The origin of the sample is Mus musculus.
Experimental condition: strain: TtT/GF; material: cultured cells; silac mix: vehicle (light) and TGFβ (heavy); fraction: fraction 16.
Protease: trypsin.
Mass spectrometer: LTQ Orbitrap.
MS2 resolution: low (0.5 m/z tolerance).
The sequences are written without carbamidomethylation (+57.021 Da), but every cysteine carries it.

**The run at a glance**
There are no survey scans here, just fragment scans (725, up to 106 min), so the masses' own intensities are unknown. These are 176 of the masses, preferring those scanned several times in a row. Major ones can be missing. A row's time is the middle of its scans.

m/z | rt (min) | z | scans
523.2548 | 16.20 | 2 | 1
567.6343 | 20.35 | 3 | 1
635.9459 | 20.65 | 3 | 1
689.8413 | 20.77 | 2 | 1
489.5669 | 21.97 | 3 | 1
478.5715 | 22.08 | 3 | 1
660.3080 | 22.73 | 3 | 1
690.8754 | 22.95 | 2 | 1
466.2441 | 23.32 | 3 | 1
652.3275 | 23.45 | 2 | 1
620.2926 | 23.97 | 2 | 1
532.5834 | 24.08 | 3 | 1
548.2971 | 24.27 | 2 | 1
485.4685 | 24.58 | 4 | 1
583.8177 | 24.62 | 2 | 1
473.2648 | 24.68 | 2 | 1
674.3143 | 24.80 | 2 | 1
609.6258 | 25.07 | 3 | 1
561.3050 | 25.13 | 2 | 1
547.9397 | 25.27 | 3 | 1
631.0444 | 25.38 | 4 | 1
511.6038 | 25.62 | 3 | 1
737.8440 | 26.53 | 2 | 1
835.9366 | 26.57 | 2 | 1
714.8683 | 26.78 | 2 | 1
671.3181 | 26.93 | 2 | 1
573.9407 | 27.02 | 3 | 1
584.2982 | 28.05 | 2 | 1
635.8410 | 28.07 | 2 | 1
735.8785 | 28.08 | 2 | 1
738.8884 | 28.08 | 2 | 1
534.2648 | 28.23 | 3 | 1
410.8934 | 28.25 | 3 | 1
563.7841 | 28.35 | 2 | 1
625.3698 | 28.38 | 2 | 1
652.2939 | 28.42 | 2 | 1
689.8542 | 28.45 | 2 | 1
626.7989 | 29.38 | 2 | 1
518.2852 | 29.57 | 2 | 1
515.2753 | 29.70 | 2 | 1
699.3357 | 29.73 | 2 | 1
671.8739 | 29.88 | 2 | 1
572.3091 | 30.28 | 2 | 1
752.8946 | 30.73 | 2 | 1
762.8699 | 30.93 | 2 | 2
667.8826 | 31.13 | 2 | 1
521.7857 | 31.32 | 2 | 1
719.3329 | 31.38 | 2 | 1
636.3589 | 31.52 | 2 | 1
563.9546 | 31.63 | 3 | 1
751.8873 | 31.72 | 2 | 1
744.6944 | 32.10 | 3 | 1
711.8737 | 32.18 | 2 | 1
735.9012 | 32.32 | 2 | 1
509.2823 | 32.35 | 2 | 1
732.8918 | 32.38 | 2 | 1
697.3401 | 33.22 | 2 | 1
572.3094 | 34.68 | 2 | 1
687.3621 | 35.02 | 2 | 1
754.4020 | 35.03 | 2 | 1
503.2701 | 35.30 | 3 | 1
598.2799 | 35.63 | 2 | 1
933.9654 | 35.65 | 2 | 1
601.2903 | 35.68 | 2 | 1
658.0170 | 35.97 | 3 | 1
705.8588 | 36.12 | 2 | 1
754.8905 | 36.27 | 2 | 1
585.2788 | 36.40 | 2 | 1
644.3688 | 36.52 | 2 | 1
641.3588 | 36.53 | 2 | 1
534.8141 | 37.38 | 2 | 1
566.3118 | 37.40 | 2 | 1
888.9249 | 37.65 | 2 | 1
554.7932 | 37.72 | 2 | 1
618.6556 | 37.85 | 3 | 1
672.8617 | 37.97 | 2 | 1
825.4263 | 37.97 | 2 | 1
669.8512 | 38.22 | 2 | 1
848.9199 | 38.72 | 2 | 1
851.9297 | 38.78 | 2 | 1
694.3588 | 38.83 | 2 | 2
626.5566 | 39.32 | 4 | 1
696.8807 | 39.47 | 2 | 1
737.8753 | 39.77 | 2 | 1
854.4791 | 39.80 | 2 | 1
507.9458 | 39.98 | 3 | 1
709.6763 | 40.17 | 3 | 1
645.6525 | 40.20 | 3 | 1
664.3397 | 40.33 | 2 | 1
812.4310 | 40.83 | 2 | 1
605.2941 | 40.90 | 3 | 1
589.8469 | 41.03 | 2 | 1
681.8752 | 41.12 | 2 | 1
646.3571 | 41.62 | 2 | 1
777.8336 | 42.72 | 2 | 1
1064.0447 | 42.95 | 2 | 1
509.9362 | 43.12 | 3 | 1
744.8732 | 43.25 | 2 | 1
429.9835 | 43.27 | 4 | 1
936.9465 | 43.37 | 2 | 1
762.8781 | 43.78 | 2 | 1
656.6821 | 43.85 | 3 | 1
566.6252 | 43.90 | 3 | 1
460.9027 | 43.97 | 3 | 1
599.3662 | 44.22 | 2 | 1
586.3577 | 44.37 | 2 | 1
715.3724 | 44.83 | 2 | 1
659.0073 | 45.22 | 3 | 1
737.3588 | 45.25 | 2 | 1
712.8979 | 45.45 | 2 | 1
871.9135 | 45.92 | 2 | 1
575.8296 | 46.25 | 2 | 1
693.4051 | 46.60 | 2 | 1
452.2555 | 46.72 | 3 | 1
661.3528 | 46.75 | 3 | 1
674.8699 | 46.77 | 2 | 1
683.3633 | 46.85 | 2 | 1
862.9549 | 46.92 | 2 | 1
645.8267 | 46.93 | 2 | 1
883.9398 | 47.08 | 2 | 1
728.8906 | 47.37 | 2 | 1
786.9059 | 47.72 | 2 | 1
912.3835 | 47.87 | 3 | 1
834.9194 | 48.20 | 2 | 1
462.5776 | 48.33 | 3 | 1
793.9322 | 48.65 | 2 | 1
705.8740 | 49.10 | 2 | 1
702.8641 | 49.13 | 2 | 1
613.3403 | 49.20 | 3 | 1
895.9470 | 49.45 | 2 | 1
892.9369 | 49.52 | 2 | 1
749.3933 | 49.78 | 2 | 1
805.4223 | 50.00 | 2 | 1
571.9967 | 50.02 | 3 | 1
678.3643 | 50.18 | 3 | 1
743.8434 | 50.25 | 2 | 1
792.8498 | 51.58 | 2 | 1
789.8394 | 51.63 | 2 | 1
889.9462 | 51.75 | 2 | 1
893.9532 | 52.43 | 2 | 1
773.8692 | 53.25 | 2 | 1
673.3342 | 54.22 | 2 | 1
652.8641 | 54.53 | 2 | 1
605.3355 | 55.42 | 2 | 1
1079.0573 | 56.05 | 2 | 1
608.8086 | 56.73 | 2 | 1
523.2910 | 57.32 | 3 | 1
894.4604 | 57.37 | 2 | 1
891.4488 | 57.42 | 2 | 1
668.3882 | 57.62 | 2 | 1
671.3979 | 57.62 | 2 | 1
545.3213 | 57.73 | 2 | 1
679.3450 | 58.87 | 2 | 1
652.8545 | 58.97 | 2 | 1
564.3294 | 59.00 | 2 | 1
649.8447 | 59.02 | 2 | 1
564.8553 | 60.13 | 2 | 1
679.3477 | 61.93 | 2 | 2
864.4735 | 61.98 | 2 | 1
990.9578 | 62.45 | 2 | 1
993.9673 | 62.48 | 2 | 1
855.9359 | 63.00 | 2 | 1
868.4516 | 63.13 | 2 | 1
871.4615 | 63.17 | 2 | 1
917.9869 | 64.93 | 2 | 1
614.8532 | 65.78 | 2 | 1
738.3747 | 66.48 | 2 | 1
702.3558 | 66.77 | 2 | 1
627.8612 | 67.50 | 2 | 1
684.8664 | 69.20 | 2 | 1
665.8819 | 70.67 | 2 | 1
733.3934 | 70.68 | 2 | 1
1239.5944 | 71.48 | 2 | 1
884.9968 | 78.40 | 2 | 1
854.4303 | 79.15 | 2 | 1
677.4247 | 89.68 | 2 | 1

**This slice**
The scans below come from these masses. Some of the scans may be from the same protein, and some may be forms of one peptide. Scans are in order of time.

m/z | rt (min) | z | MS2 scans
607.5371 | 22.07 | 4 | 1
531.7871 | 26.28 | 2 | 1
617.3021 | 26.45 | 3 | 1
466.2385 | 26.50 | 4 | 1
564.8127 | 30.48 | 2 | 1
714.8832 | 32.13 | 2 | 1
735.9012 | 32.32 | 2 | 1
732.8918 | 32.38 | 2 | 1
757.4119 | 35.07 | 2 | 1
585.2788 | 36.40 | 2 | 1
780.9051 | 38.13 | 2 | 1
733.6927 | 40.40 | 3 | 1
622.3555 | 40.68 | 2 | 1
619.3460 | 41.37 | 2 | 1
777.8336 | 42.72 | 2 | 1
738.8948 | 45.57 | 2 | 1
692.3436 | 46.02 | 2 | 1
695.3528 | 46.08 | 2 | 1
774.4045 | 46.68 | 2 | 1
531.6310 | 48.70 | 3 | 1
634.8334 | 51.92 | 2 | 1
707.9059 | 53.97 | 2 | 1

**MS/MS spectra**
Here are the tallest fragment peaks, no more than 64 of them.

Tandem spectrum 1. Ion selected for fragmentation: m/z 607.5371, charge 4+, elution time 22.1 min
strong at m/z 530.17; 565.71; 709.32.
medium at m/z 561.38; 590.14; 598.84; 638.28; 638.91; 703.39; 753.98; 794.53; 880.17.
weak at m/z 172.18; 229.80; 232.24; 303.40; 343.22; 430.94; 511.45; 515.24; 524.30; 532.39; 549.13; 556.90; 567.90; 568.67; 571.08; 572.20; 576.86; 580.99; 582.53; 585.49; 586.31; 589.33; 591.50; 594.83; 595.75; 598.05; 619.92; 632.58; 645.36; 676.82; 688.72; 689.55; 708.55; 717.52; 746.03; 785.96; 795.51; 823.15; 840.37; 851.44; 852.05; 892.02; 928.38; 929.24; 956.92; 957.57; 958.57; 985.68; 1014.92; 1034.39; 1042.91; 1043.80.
Match: APK(+6)PDGPGGGPGGSHMGGNYGDDR(+6)R(+6)
ID confidence: almost certain
Alternatives: none found
Assigned peaks: 709.32 y22+++ or b8-NH3 | 530.17 y15+++ | 794.53 y15++ | 638.28 b15++ | 753.98 y23+++ | 880.17 y18++ | 717.52 y13++ | 576.86 y10++ | 1042.91 b23++ | 746.03 y14++ | 840.37 b10 | 851.44 y17++ | 515.24 b5 | 343.22 y2 | 956.92 y20++ | 303.40 b3

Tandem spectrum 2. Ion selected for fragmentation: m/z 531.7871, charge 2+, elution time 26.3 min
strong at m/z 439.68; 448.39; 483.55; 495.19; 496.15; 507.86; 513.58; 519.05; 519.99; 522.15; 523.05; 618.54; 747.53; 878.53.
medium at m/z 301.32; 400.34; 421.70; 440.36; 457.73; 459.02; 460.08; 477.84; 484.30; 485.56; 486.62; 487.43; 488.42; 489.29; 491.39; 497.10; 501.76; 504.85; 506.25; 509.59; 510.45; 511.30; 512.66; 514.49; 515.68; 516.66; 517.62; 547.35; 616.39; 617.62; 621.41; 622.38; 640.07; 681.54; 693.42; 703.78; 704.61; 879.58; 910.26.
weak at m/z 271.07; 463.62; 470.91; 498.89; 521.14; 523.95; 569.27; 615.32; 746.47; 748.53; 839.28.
Match: ALMEAVSHAK(+6)
ID confidence: almost certain
Alternatives: none found
Assigned peaks: 747.53 y7 | 878.53 y8 | 618.54 y6 | 448.39 y4 | 547.35 y5 | 879.58 y8 iso1 | 615.32 b6 | 748.53 y7 iso1

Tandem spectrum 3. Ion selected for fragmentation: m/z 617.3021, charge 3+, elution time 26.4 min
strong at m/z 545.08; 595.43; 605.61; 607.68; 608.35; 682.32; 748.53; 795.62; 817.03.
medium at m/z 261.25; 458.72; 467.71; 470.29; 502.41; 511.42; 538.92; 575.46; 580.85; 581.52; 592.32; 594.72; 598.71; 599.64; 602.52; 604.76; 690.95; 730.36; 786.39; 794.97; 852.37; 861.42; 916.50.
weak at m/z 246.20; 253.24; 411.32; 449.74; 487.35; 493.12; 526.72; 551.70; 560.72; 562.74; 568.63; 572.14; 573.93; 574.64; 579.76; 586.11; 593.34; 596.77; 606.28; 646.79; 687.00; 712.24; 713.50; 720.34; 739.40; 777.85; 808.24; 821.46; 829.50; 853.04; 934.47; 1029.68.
Match: GCHDHLTLSVSRPENK
ID confidence: almost certain
Alternatives: none found
Assigned peaks: 795.62 b14++ | 545.08 y14+++ | 817.03 y14++ | 595.43 b11-H2O++ | 682.32 b12++ | 748.53 y13++ | 730.36 y6 | 690.95 y12++ | 852.37 b15++ | 916.50 y8 | 598.71 y15+++ | 467.71 b8++ | 458.72 y8++ or b8-H2O++ | 604.76 b11++ | 261.25 y2 | 502.41 b9-H2O++ | 470.29 b4 or y4-NH3 | 786.39 b14-H2O++ | 511.42 b9++ | 829.50 y7 | 411.32 b7++ | 934.47 b8 | 720.34 b6 | 487.35 y4 | 1029.68 y9 | 821.46 b7 | 560.72 b10++

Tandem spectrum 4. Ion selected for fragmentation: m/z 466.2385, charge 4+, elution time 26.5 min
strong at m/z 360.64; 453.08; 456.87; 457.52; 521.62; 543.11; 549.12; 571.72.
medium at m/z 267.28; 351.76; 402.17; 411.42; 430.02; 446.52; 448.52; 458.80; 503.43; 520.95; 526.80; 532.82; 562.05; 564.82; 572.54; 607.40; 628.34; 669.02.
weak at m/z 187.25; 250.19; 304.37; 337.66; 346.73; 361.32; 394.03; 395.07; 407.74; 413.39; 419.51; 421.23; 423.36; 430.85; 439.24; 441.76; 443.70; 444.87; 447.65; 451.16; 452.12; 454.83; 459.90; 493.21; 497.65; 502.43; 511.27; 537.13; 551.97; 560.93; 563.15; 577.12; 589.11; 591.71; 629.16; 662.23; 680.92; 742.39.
Relative to scan 3, this peptide measures about 12.04 Da heavier. Shared peaks include scan 3's b7++, b9++ and b10++. Shifted by that mass, divided by the ion's charge: scan 3's y6 to 742.39, y14+++ to 549.12.
Match: GCHDHLTLSVSR(+6)PENK(+6)
ID confidence: almost certain
Alternatives: none found
Assigned peaks: 457.52 b12+++ | 549.12 y14+++ | 571.72 y10++ | 521.62 y9++ | 360.64 b6++ | 532.82 b14+++ | 411.42 b7++ | 267.28 y2 | 458.80 b8-H2O++ | 607.40 b5 | 503.43 y13+++ | 628.34 y11++ | 419.51 y11+++ | 452.12 b4-H2O | 511.27 b9++ | 493.21 y4 | 560.93 b10++ | 742.39 y6 | 250.19 y2-NH3

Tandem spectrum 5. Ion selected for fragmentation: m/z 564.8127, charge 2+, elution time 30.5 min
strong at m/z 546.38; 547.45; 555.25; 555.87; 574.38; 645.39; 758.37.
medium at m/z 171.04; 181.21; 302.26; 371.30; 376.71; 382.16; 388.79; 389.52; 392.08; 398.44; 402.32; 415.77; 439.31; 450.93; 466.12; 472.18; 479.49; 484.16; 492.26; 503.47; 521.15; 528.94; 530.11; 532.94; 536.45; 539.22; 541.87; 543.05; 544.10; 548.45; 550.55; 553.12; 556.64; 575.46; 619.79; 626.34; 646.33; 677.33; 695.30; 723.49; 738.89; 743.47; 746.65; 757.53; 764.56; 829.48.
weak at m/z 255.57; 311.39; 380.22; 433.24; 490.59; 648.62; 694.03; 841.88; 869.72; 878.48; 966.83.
Match: GLEALAANHAR(+6)
ID confidence: almost certain
Alternatives: none found
Assigned peaks: 645.39 y6 | 574.38 y5 | 555.87 precursor-H2O++ | 758.37 y7 | 555.25 b6 | 829.48 y8 | 503.47 y4 | 626.34 b7 | 536.45 y10++ | 371.30 b4 or y3-H2O | 646.33 y6 iso1 | 181.21 y1 | 575.46 y5 iso1 | 723.49 b8-NH3 | 171.04 b2 | 484.16 b5

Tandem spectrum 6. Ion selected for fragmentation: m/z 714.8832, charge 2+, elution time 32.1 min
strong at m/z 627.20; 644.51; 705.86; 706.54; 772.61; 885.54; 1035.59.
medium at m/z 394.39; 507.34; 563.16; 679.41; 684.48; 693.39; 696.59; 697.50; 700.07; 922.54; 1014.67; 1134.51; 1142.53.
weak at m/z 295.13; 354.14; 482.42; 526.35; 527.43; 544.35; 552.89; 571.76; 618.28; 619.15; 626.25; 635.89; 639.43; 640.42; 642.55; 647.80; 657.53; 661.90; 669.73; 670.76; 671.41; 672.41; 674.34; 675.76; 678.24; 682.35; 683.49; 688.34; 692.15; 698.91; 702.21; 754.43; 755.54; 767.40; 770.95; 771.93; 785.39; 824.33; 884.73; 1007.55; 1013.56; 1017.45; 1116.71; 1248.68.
Match: ASQQEIQHIVNR(+6)
ID confidence: almost certain
Alternatives: none found
Assigned peaks: 705.86 precursor-H2O++ | 644.51 y5 | 1035.59 b9 | 885.54 y7 | 772.61 y6 | 394.39 y3 | 507.34 y4 | 1014.67 y8 | 1134.51 b10 | 922.54 b8 | 1142.53 y9 | 679.41 y11++ | 1248.68 b11 | 571.76 y9++ | 785.39 b7 | 295.13 y2 | 755.54 y6-NH3 | 767.40 b7-H2O | 639.43 b6-H2O | 635.89 y10++ | 544.35 b5 | 526.35 b5-H2O | 1007.55 a9 | 1116.71 b10-H2O

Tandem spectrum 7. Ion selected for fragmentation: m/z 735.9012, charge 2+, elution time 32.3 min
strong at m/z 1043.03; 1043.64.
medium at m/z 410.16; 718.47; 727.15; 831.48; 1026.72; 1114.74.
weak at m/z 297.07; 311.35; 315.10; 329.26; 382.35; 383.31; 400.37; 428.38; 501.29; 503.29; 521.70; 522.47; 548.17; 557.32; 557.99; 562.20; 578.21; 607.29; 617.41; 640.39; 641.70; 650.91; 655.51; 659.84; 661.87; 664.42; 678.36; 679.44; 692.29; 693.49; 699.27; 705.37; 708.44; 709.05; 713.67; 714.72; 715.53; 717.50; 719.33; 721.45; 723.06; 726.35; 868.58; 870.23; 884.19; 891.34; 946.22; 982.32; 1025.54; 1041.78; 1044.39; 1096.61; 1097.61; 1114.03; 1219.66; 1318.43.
Match: IGSVAPDTINNHVK(+6)
ID confidence: almost certain
Alternatives: none found
Assigned peaks: 1043.64 y9 | 727.15 precursor-H2O++ | 1114.74 y10 | 831.48 y7 | 1026.72 y9-NH3 | 410.16 b5-H2O | 557.99 y10++ | 650.91 y12++ | 522.47 y9++ | 428.38 b5 | 1025.54 y9-H2O | 679.44 y13++ | 640.39 b7 | 617.41 y5 | 1096.61 y10-H2O | 400.37 a5 | 1219.66 b12 | 503.29 y4

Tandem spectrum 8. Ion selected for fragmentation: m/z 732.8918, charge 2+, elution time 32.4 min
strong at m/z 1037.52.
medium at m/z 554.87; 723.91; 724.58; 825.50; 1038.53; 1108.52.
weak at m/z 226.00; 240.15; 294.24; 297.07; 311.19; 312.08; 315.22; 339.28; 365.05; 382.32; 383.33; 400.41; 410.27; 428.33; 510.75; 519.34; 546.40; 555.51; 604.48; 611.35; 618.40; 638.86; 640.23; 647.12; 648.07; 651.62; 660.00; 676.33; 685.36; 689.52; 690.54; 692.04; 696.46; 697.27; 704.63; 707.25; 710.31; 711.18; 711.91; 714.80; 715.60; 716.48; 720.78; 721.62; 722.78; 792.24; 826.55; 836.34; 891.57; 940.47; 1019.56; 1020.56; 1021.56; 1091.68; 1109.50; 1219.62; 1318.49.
Against scan 7, this peptide measures about 6.02 Da lighter. Recurring here: that scan's b5 and b7. Moved by the same mass, divided by the ion's charge: scan 7's y5 to 611.35, y7 to 825.50, y9 to 1037.52, y9++ to 519.34, y10 to 1108.52.
Match: IGSVAPDTINNHVK
ID confidence: almost certain
Alternatives: none found
Assigned peaks: 1037.52 y9 | 723.91 precursor-H2O++ | 1108.52 y10 | 1038.53 y9 iso1 | 554.87 y10++ | 825.50 y7 | 410.27 b5-H2O | 648.07 y12++ | 1020.56 y9-NH3 | 519.34 y9++ | 611.35 y5 | 428.33 b5 | 640.23 b7 | 1019.56 y9-H2O | 1109.50 y10 iso1 | 604.48 y11++ | 676.33 y13++ | 660.00 b13++ | 940.47 y8 | 826.55 y7 iso1 | 1021.56 y9-NH3 iso1

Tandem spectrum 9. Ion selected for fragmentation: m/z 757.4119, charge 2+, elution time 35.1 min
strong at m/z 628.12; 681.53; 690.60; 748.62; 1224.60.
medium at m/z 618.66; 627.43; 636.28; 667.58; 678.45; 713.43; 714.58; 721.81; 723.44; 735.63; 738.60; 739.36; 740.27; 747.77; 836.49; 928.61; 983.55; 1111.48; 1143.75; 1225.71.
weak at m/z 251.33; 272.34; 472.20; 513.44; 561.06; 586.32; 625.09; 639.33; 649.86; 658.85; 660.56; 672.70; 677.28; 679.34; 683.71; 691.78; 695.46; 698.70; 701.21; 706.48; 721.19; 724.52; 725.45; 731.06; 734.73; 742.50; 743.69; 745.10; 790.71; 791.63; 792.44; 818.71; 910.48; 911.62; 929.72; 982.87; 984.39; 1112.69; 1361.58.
Match: IEQSQHLFQIHK(+6)
ID confidence: almost certain
Alternatives: none found
Assigned peaks: 748.62 precursor-H2O++ | 1224.60 b10 | 681.53 b11++ | 1111.48 b9 | 627.43 y10-H2O++ | 1225.71 b10 iso1 | 983.55 b8 | 836.49 b7 | 928.61 y7 | 678.45 y5 | 723.44 b6 | 636.28 y10++ | 1143.75 y9 | 791.63 y6 | 724.52 b6 iso1 | 701.21 y11++ | 513.44 y4-H2O | 984.39 b8 iso1 | 929.72 y7 iso1 | 706.48 b6-NH3 | 679.34 y5 iso1 | 586.32 b5 | 695.46 a6 | 792.44 y6 iso1

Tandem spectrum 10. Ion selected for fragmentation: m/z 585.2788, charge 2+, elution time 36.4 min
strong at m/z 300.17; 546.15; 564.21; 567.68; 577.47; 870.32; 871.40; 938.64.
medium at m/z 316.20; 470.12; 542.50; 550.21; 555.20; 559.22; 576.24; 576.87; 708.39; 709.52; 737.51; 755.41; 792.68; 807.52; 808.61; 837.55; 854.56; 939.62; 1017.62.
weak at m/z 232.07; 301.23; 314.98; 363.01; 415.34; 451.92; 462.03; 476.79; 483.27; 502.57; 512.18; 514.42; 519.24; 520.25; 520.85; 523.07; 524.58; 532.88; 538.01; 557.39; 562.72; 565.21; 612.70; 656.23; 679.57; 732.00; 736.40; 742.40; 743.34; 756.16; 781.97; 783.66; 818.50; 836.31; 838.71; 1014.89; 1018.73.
Match: ACMVGHVDFK(+6)
ID confidence: almost certain
Alternatives: none found
Assigned peaks: 870.32 b8 | 300.17 y2 | 938.64 y8 | 708.39 y6 | 576.24 precursor-H2O++ | 807.52 y7 | 470.12 y8++ | 1017.62 b9 | 939.62 y8 iso1 | 737.51 b7-H2O | 808.61 y7 iso1 | 755.41 b7 | 656.23 b6 | 232.07 b2 | 1018.73 b9 iso1 | 519.24 b5 | 363.01 b3 | 514.42 y4 | 415.34 y3

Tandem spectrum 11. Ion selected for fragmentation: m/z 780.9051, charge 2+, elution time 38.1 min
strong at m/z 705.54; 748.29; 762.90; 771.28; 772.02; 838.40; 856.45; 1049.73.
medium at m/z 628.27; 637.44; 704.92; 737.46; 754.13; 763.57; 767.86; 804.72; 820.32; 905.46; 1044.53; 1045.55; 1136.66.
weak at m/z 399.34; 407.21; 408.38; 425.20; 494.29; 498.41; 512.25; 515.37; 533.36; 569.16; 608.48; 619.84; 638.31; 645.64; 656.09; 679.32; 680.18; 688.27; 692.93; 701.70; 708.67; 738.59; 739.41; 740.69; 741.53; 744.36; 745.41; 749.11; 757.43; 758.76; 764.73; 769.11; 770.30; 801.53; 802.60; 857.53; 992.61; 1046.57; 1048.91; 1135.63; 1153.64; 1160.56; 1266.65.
Match: GTEHSGSTVPSILNR(+6)
ID confidence: almost certain
Alternatives: none found
Assigned peaks: 705.54 y6 | 772.02 precursor-H2O++ | 856.45 b9 | 838.40 b9-H2O | 1049.73 y10 | 1136.66 y11 | 637.44 y12++ | 905.46 y8 | 628.27 a7 | 804.72 y7 | 739.41 b8-H2O | 992.61 y9 | 512.25 b5 | 1135.63 b12-H2O | 1153.64 b12 | 408.38 y3 | 608.48 y5 | 494.29 b5-H2O | 757.43 b8 | 407.21 b4-H2O | 857.53 b9 iso1 | 1266.65 b13 | 425.20 b4

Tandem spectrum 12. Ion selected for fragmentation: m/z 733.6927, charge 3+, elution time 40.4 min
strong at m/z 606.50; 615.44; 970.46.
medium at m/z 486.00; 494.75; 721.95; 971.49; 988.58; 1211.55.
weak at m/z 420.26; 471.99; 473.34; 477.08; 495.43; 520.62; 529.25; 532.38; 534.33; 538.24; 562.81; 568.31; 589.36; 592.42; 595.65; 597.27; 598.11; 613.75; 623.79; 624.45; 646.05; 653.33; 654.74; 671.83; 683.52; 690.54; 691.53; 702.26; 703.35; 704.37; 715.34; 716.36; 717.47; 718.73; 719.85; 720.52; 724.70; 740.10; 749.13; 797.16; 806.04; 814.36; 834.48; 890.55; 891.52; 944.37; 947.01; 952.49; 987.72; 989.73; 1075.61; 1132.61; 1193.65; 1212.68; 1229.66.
Match: GPAGHPGEPGLPGSPGNMGPQGPK(+6)
ID confidence: almost certain
Alternatives: none found
Assigned peaks: 615.44 y13++ | 970.46 b11 | 606.50 b14++ | 988.58 y10 | 494.75 y10++ | 486.00 b11++ | 1211.55 b14 | 749.13 y16++ | 806.04 b18++ | 589.36 y6 | 1229.66 y13 | 987.72 y21++ | 989.73 y10 iso1 | 891.52 y9 | 1212.68 b14 iso1 | 947.01 b21++ | 1132.61 y12 | 720.52 y7 | 1075.61 y11 | 890.55 y19++ | 534.33 b12++ | 952.49 b11-H2O | 532.38 y5 | 420.26 b5

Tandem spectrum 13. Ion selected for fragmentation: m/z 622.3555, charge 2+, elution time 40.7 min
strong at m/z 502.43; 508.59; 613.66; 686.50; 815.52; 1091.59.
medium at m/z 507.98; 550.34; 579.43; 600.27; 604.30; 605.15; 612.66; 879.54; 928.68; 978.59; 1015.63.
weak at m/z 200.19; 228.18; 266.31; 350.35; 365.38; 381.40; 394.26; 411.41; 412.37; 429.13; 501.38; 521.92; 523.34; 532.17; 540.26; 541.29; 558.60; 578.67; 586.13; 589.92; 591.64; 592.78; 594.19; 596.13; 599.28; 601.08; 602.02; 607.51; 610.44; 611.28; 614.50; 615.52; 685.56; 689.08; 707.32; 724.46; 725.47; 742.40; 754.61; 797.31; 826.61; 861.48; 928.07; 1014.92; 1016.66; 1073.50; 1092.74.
Match: GSGNLEAIHVIK(+6)
ID confidence: almost certain
Alternatives: none found
Assigned peaks: 613.66 precursor-H2O++ | 815.52 y7 | 502.43 y4 | 686.50 y6 | 1091.59 b11 | 550.34 y10++ | 978.59 b10 | 879.54 b9 | 928.68 y8 | 412.37 b5-NH3 | 725.47 b8-NH3 | 724.46 b8-H2O | 365.38 y3 | 615.52 y5 | 541.29 b6-NH3 | 742.40 b8 | 540.26 b6-H2O | 266.31 y2 | 861.48 b9-H2O | 521.92 y9++ | 411.41 b5-H2O | 1092.74 b11 iso1

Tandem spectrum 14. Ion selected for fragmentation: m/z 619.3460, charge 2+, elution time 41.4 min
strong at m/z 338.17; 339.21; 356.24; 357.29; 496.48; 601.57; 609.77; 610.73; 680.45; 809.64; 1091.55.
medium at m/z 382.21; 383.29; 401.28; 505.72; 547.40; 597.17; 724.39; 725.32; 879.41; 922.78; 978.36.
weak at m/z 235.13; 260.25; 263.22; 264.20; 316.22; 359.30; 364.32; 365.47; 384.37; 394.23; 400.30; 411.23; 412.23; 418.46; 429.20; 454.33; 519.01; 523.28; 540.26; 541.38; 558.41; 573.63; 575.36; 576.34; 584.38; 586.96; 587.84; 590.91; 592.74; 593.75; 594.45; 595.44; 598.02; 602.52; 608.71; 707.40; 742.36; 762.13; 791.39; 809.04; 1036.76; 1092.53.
Against scan 13, the neutral mass is about 6.02 Da lighter. Recurring here: that scan's b8, b9, b10 and b11. Shifted by that mass: scan 13's y2 to 260.25, y3 to 359.30, y4 to 496.48, y6 to 680.45, y7 to 809.64.
Match: GSGNLEAIHVIK
ID confidence: almost certain
Alternatives: none found
Assigned peaks: 610.73 precursor-H2O++ | 809.64 y7 | 496.48 y4 | 680.45 y6 | 1091.55 b11 | 978.36 b10 | 879.41 b9 | 547.40 y10++ | 922.78 y8 | 725.32 b8-NH3 | 401.28 a5 | 724.39 b8-H2O | 540.26 b6-H2O | 412.23 b5-NH3 | 742.36 b8 | 359.30 y3 | 519.01 y9++ | 429.20 b5 | 411.23 b5-H2O | 260.25 y2 | 1092.53 b11 iso1 | 316.22 b4 | 590.91 y11++ | 1036.76 y9 | 558.41 b6

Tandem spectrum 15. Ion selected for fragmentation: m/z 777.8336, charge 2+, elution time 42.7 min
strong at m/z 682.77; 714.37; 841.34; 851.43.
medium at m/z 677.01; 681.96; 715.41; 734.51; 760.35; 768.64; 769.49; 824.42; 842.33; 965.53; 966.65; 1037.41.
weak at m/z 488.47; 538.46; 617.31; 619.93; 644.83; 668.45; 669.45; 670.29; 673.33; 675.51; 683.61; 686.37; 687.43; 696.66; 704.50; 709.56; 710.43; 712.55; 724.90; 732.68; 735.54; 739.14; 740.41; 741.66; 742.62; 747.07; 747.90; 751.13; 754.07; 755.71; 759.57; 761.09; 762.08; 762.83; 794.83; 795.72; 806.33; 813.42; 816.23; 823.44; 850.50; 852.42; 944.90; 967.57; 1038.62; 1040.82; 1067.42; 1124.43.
Match: AMNNSWHPECFR(+6)
ID confidence: almost certain
Alternatives: none found
Assigned peaks: 714.37 y5 | 841.34 b7 | 851.43 y6 | 677.01 y10++ | 768.64 precursor-H2O++ | 715.41 y5 iso1 | 1037.41 y7 | 824.42 b7-NH3 | 842.33 b7 iso1 | 852.42 y6 iso1 | 823.44 b7-H2O | 1067.42 b9 | 1124.43 y8 | 686.37 b6-H2O | 617.31 y4

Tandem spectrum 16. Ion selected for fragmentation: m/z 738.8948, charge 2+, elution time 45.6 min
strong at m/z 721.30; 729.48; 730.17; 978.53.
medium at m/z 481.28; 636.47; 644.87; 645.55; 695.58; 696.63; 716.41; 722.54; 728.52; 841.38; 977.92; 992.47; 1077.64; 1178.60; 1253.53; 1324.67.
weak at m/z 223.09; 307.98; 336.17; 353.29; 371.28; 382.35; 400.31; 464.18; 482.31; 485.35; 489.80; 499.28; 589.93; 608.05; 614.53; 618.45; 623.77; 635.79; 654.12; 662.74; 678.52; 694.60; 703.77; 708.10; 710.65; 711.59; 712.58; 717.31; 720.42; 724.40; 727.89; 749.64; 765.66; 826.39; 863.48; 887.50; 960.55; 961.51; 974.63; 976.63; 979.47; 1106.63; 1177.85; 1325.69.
Match: GLQTVHINENFAK(+6)
ID confidence: almost certain
Alternatives: none found
Assigned peaks: 978.53 y8 | 730.17 precursor-H2O++ | 841.38 y7 | 728.52 y6 | 636.47 b6 | 1077.64 y9 | 644.87 y11-H2O++ | 1178.60 y10 | 1324.67 b12 | 992.47 b9 | 481.28 b5-H2O | 1253.53 b11 | 654.12 y11++ or b12-H2O++ | 979.47 y8 iso1 | 485.35 y4 | 589.93 y10++ | 749.64 b7 | 960.55 y8-H2O | 382.35 b4-H2O | 1106.63 b10 | 489.80 y8++ | 614.53 y5 | 353.29 y3-H2O | 400.31 b4 | 974.63 b9-H2O | 499.28 b5 | 1325.69 b12 iso1 | 863.48 b8 | 371.28 y3

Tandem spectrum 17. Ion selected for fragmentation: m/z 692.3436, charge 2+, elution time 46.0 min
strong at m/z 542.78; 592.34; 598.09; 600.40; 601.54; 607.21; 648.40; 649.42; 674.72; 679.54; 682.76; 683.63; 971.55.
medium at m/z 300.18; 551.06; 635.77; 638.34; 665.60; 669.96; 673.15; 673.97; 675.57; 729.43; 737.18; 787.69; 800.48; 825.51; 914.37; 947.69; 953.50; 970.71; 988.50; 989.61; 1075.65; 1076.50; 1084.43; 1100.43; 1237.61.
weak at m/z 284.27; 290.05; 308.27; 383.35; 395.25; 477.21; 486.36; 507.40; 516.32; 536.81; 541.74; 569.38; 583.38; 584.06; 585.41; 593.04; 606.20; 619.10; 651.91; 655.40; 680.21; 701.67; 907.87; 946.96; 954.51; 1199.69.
Match: IADLGNACWVHK
ID confidence: almost certain
Alternatives: none found
Assigned peaks: 971.55 y8 | 542.78 y9++ | 600.40 y10++ | 1237.61 b11 | 953.50 y8-H2O | 800.48 y6 | 729.43 y5 | 914.37 y7 | 300.18 b3 | 638.34 b7-NH3 | 569.38 y4 | 395.25 b4-H2O | 655.40 b7 | 1199.69 y10 | 284.27 y2 | 486.36 y8++ | 383.35 y3

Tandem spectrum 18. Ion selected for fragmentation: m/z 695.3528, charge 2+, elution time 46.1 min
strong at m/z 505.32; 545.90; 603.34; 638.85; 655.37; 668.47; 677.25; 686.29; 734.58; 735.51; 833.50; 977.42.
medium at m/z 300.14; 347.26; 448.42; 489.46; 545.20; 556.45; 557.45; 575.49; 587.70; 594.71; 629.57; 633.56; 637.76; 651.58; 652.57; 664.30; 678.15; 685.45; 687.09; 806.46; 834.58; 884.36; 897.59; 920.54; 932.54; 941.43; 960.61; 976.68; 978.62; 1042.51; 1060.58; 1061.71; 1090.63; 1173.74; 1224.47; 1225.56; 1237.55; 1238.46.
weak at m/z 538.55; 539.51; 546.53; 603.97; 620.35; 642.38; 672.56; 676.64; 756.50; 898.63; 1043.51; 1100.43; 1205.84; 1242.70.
Against scan 17, the neutral mass is about 6.02 Da heavier. The peaks in common include scan 17's b3, b7 and b11. Moved by the same mass, divided by the ion's charge: that scan's y4 to 575.49, y6 to 806.46, y7 to 920.54, y8 to 977.42, y8++ to 489.46.
Match: IADLGNACWVHK(+6)
ID confidence: almost certain
Alternatives: none found
Assigned peaks: 686.29 precursor-H2O++ | 977.42 y8 | 603.34 y10++ | 545.90 y9++ | 638.85 y11++ | 655.37 b7 | 806.46 y6 | 1237.55 b11 | 920.54 y7 | 575.49 y4 | 300.14 b3 | 978.62 y8 iso1 | 1238.46 b11 iso1 | 1090.63 y9 | 489.46 y8++ | 1100.43 b10 | 1205.84 y10

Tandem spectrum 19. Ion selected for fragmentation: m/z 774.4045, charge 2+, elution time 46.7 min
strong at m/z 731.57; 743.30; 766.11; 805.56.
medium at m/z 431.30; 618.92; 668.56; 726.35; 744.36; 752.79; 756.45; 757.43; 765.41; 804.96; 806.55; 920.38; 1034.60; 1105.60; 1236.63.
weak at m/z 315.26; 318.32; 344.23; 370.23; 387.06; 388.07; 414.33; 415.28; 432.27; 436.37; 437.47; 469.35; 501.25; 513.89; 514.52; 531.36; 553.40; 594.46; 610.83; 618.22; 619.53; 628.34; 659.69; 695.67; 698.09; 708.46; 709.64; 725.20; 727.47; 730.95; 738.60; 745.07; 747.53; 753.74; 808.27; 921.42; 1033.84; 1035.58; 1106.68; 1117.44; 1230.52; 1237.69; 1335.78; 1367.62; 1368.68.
Match: VLVMANDPNYLHR(+6)
ID confidence: almost certain
Alternatives: none found
Assigned peaks: 805.56 y6 | 743.30 b7 | 668.56 y11++ | 1034.60 y8 | 765.41 precursor-H2O++ | 1105.60 y9 | 806.55 y6 iso1 | 618.92 y10++ | 920.38 y7 | 1236.63 y10 | 744.36 b7 iso1 | 431.30 y3 | 726.35 b7-NH3 | 1367.62 b12 | 318.32 y2 | 553.40 y9++ | 594.46 y4 | 1237.69 y10 iso1 | 1035.58 y8 iso1 | 415.28 a4 | 1117.44 b10 | 1230.52 b11 | 1368.68 b12 iso1 | 1335.78 y11 | 708.46 y5 | 414.33 y3-NH3 | 628.34 b6 | 727.47 b7-NH3 iso1 | 1106.68 y9 iso1 | 921.42 y7 iso1 | 514.52 b5

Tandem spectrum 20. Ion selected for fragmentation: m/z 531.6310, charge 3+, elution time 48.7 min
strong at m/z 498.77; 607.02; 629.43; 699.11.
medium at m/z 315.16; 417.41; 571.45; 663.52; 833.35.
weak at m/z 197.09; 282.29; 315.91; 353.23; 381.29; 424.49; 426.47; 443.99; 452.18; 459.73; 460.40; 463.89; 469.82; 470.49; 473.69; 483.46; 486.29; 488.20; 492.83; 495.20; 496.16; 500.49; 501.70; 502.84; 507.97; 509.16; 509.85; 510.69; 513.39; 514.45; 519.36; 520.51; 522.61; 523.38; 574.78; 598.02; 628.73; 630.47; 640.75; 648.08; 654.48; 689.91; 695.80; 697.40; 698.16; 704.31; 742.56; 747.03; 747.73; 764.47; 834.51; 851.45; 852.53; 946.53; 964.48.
Match: VPALASPAGSLPDHVR(+6)
ID confidence: almost certain
Alternatives: none found
Assigned peaks: 498.77 y15+++ | 699.11 y14++ | 629.43 y5 | 607.02 y12++ | 663.52 y13++ | 571.45 y11++ | 833.35 b10-H2O | 315.16 y5++ | 417.41 y3 or b10-H2O++ | 630.47 y5 iso1 | 747.73 y15++ | 851.45 b10 | 452.18 b5 | 852.53 b10 iso1 | 381.29 b4 | 834.51 b10-H2O iso1 | 197.09 b2 | 964.48 b11 | 764.47 b9 | 742.56 y6

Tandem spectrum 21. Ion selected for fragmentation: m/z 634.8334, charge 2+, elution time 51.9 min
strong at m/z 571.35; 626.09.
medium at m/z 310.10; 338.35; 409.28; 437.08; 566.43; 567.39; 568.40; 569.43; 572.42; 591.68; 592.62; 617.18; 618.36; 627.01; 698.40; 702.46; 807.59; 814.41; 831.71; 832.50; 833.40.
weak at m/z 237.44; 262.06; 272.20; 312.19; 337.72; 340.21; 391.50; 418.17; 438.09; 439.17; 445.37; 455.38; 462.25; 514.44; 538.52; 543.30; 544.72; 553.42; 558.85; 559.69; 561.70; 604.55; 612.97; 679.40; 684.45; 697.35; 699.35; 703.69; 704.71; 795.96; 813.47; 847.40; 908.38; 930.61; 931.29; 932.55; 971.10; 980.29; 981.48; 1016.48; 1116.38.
Match: unidentified

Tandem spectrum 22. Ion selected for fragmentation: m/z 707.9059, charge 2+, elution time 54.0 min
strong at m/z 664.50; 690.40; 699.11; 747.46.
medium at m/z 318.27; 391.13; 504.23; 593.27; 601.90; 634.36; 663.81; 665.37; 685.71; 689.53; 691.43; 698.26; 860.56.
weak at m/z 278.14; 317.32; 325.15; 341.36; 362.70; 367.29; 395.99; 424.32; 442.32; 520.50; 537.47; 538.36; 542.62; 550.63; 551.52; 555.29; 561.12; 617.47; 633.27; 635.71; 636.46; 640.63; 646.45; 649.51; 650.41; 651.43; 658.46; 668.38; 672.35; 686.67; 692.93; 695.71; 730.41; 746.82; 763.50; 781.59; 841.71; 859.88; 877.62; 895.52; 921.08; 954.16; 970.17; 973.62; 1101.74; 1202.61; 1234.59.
Match: VLTQLLLNSDHR(+6)
ID confidence: almost certain
Alternatives: none found
Assigned peaks: 699.11 precursor-H2O++ | 747.46 y6 | 860.56 y7 | 601.90 y10++ | 318.27 y2 | 634.36 y5 | 973.62 y8 | 650.41 b6-H2O | 668.38 b6 | 555.29 b5 | 1234.59 b11 | 424.32 b4-H2O | 551.52 y9++ | 658.46 y11++ | 537.47 b5-H2O | 763.50 b7-H2O | 781.59 b7 | 1101.74 y9 | 442.32 b4 | 877.62 b8-H2O | 895.52 b8 | 730.41 y6-NH3

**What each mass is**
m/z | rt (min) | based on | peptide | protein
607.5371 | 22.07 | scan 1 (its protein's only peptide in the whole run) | APK(+6)PDGPGGGPGGSHMGGNYGDDR(+6)R(+6) | Fus (rests on one peptide)
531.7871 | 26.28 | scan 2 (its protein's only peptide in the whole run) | ALMEAVSHAK(+6) | Arfgef2 (rests on one peptide)
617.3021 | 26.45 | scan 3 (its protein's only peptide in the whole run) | GCHDHLTLSVSRPENK | Pdlim4 (rests on one peptide)
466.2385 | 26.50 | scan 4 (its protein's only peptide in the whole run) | GCHDHLTLSVSR(+6)PENK(+6) | Pdlim4 (rests on one peptide)
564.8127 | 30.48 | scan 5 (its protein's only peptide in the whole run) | GLEALAANHAR(+6) | Yars2 (rests on one peptide)
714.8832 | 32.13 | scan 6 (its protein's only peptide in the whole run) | ASQQEIQHIVNR(+6) | Cnot1 (rests on one peptide)
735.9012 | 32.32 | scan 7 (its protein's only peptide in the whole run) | IGSVAPDTINNHVK(+6) | Nrbp1 (rests on one peptide)
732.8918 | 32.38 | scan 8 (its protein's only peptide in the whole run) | IGSVAPDTINNHVK | Nrbp1 (rests on one peptide)
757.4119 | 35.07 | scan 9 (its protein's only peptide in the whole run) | IEQSQHLFQIHK(+6) | Arfip1 (rests on one peptide)
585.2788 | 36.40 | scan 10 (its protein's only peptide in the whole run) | ACMVGHVDFK(+6) | Birc6 (rests on one peptide)
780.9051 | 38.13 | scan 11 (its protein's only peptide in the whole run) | GTEHSGSTVPSILNR(+6) | Atp6v0a1 (rests on one peptide)
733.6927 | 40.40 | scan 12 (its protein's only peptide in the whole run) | GPAGHPGEPGLPGSPGNMGPQGPK(+6) | Col10a1 (rests on one peptide)
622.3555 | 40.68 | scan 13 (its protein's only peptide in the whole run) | GSGNLEAIHVIK(+6) | Cct2 (rests on one peptide)
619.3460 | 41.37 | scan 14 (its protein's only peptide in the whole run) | GSGNLEAIHVIK | Cct2 (rests on one peptide)
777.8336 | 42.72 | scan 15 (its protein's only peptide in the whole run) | AMNNSWHPECFR(+6) | Lims1 (rests on one peptide)
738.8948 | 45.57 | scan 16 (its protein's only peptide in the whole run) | GLQTVHINENFAK(+6) | Snw1 (rests on one peptide)
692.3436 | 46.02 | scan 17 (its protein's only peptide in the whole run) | IADLGNACWVHK | Srpk1 (or a close relative) (rests on one peptide)
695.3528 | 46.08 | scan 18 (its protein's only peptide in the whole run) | IADLGNACWVHK(+6) | Srpk1 (or a close relative) (rests on one peptide)
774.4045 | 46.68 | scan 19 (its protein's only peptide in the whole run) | VLVMANDPNYLHR(+6) | Ppp2r1b (rests on one peptide)
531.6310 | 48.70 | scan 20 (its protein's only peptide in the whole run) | VPALASPAGSLPDHVR(+6) | Dnmt1 (rests on one peptide)
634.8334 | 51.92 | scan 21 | unknown | -
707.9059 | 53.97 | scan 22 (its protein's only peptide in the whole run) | VLTQLLLNSDHR(+6) | Odr4 (rests on one peptide)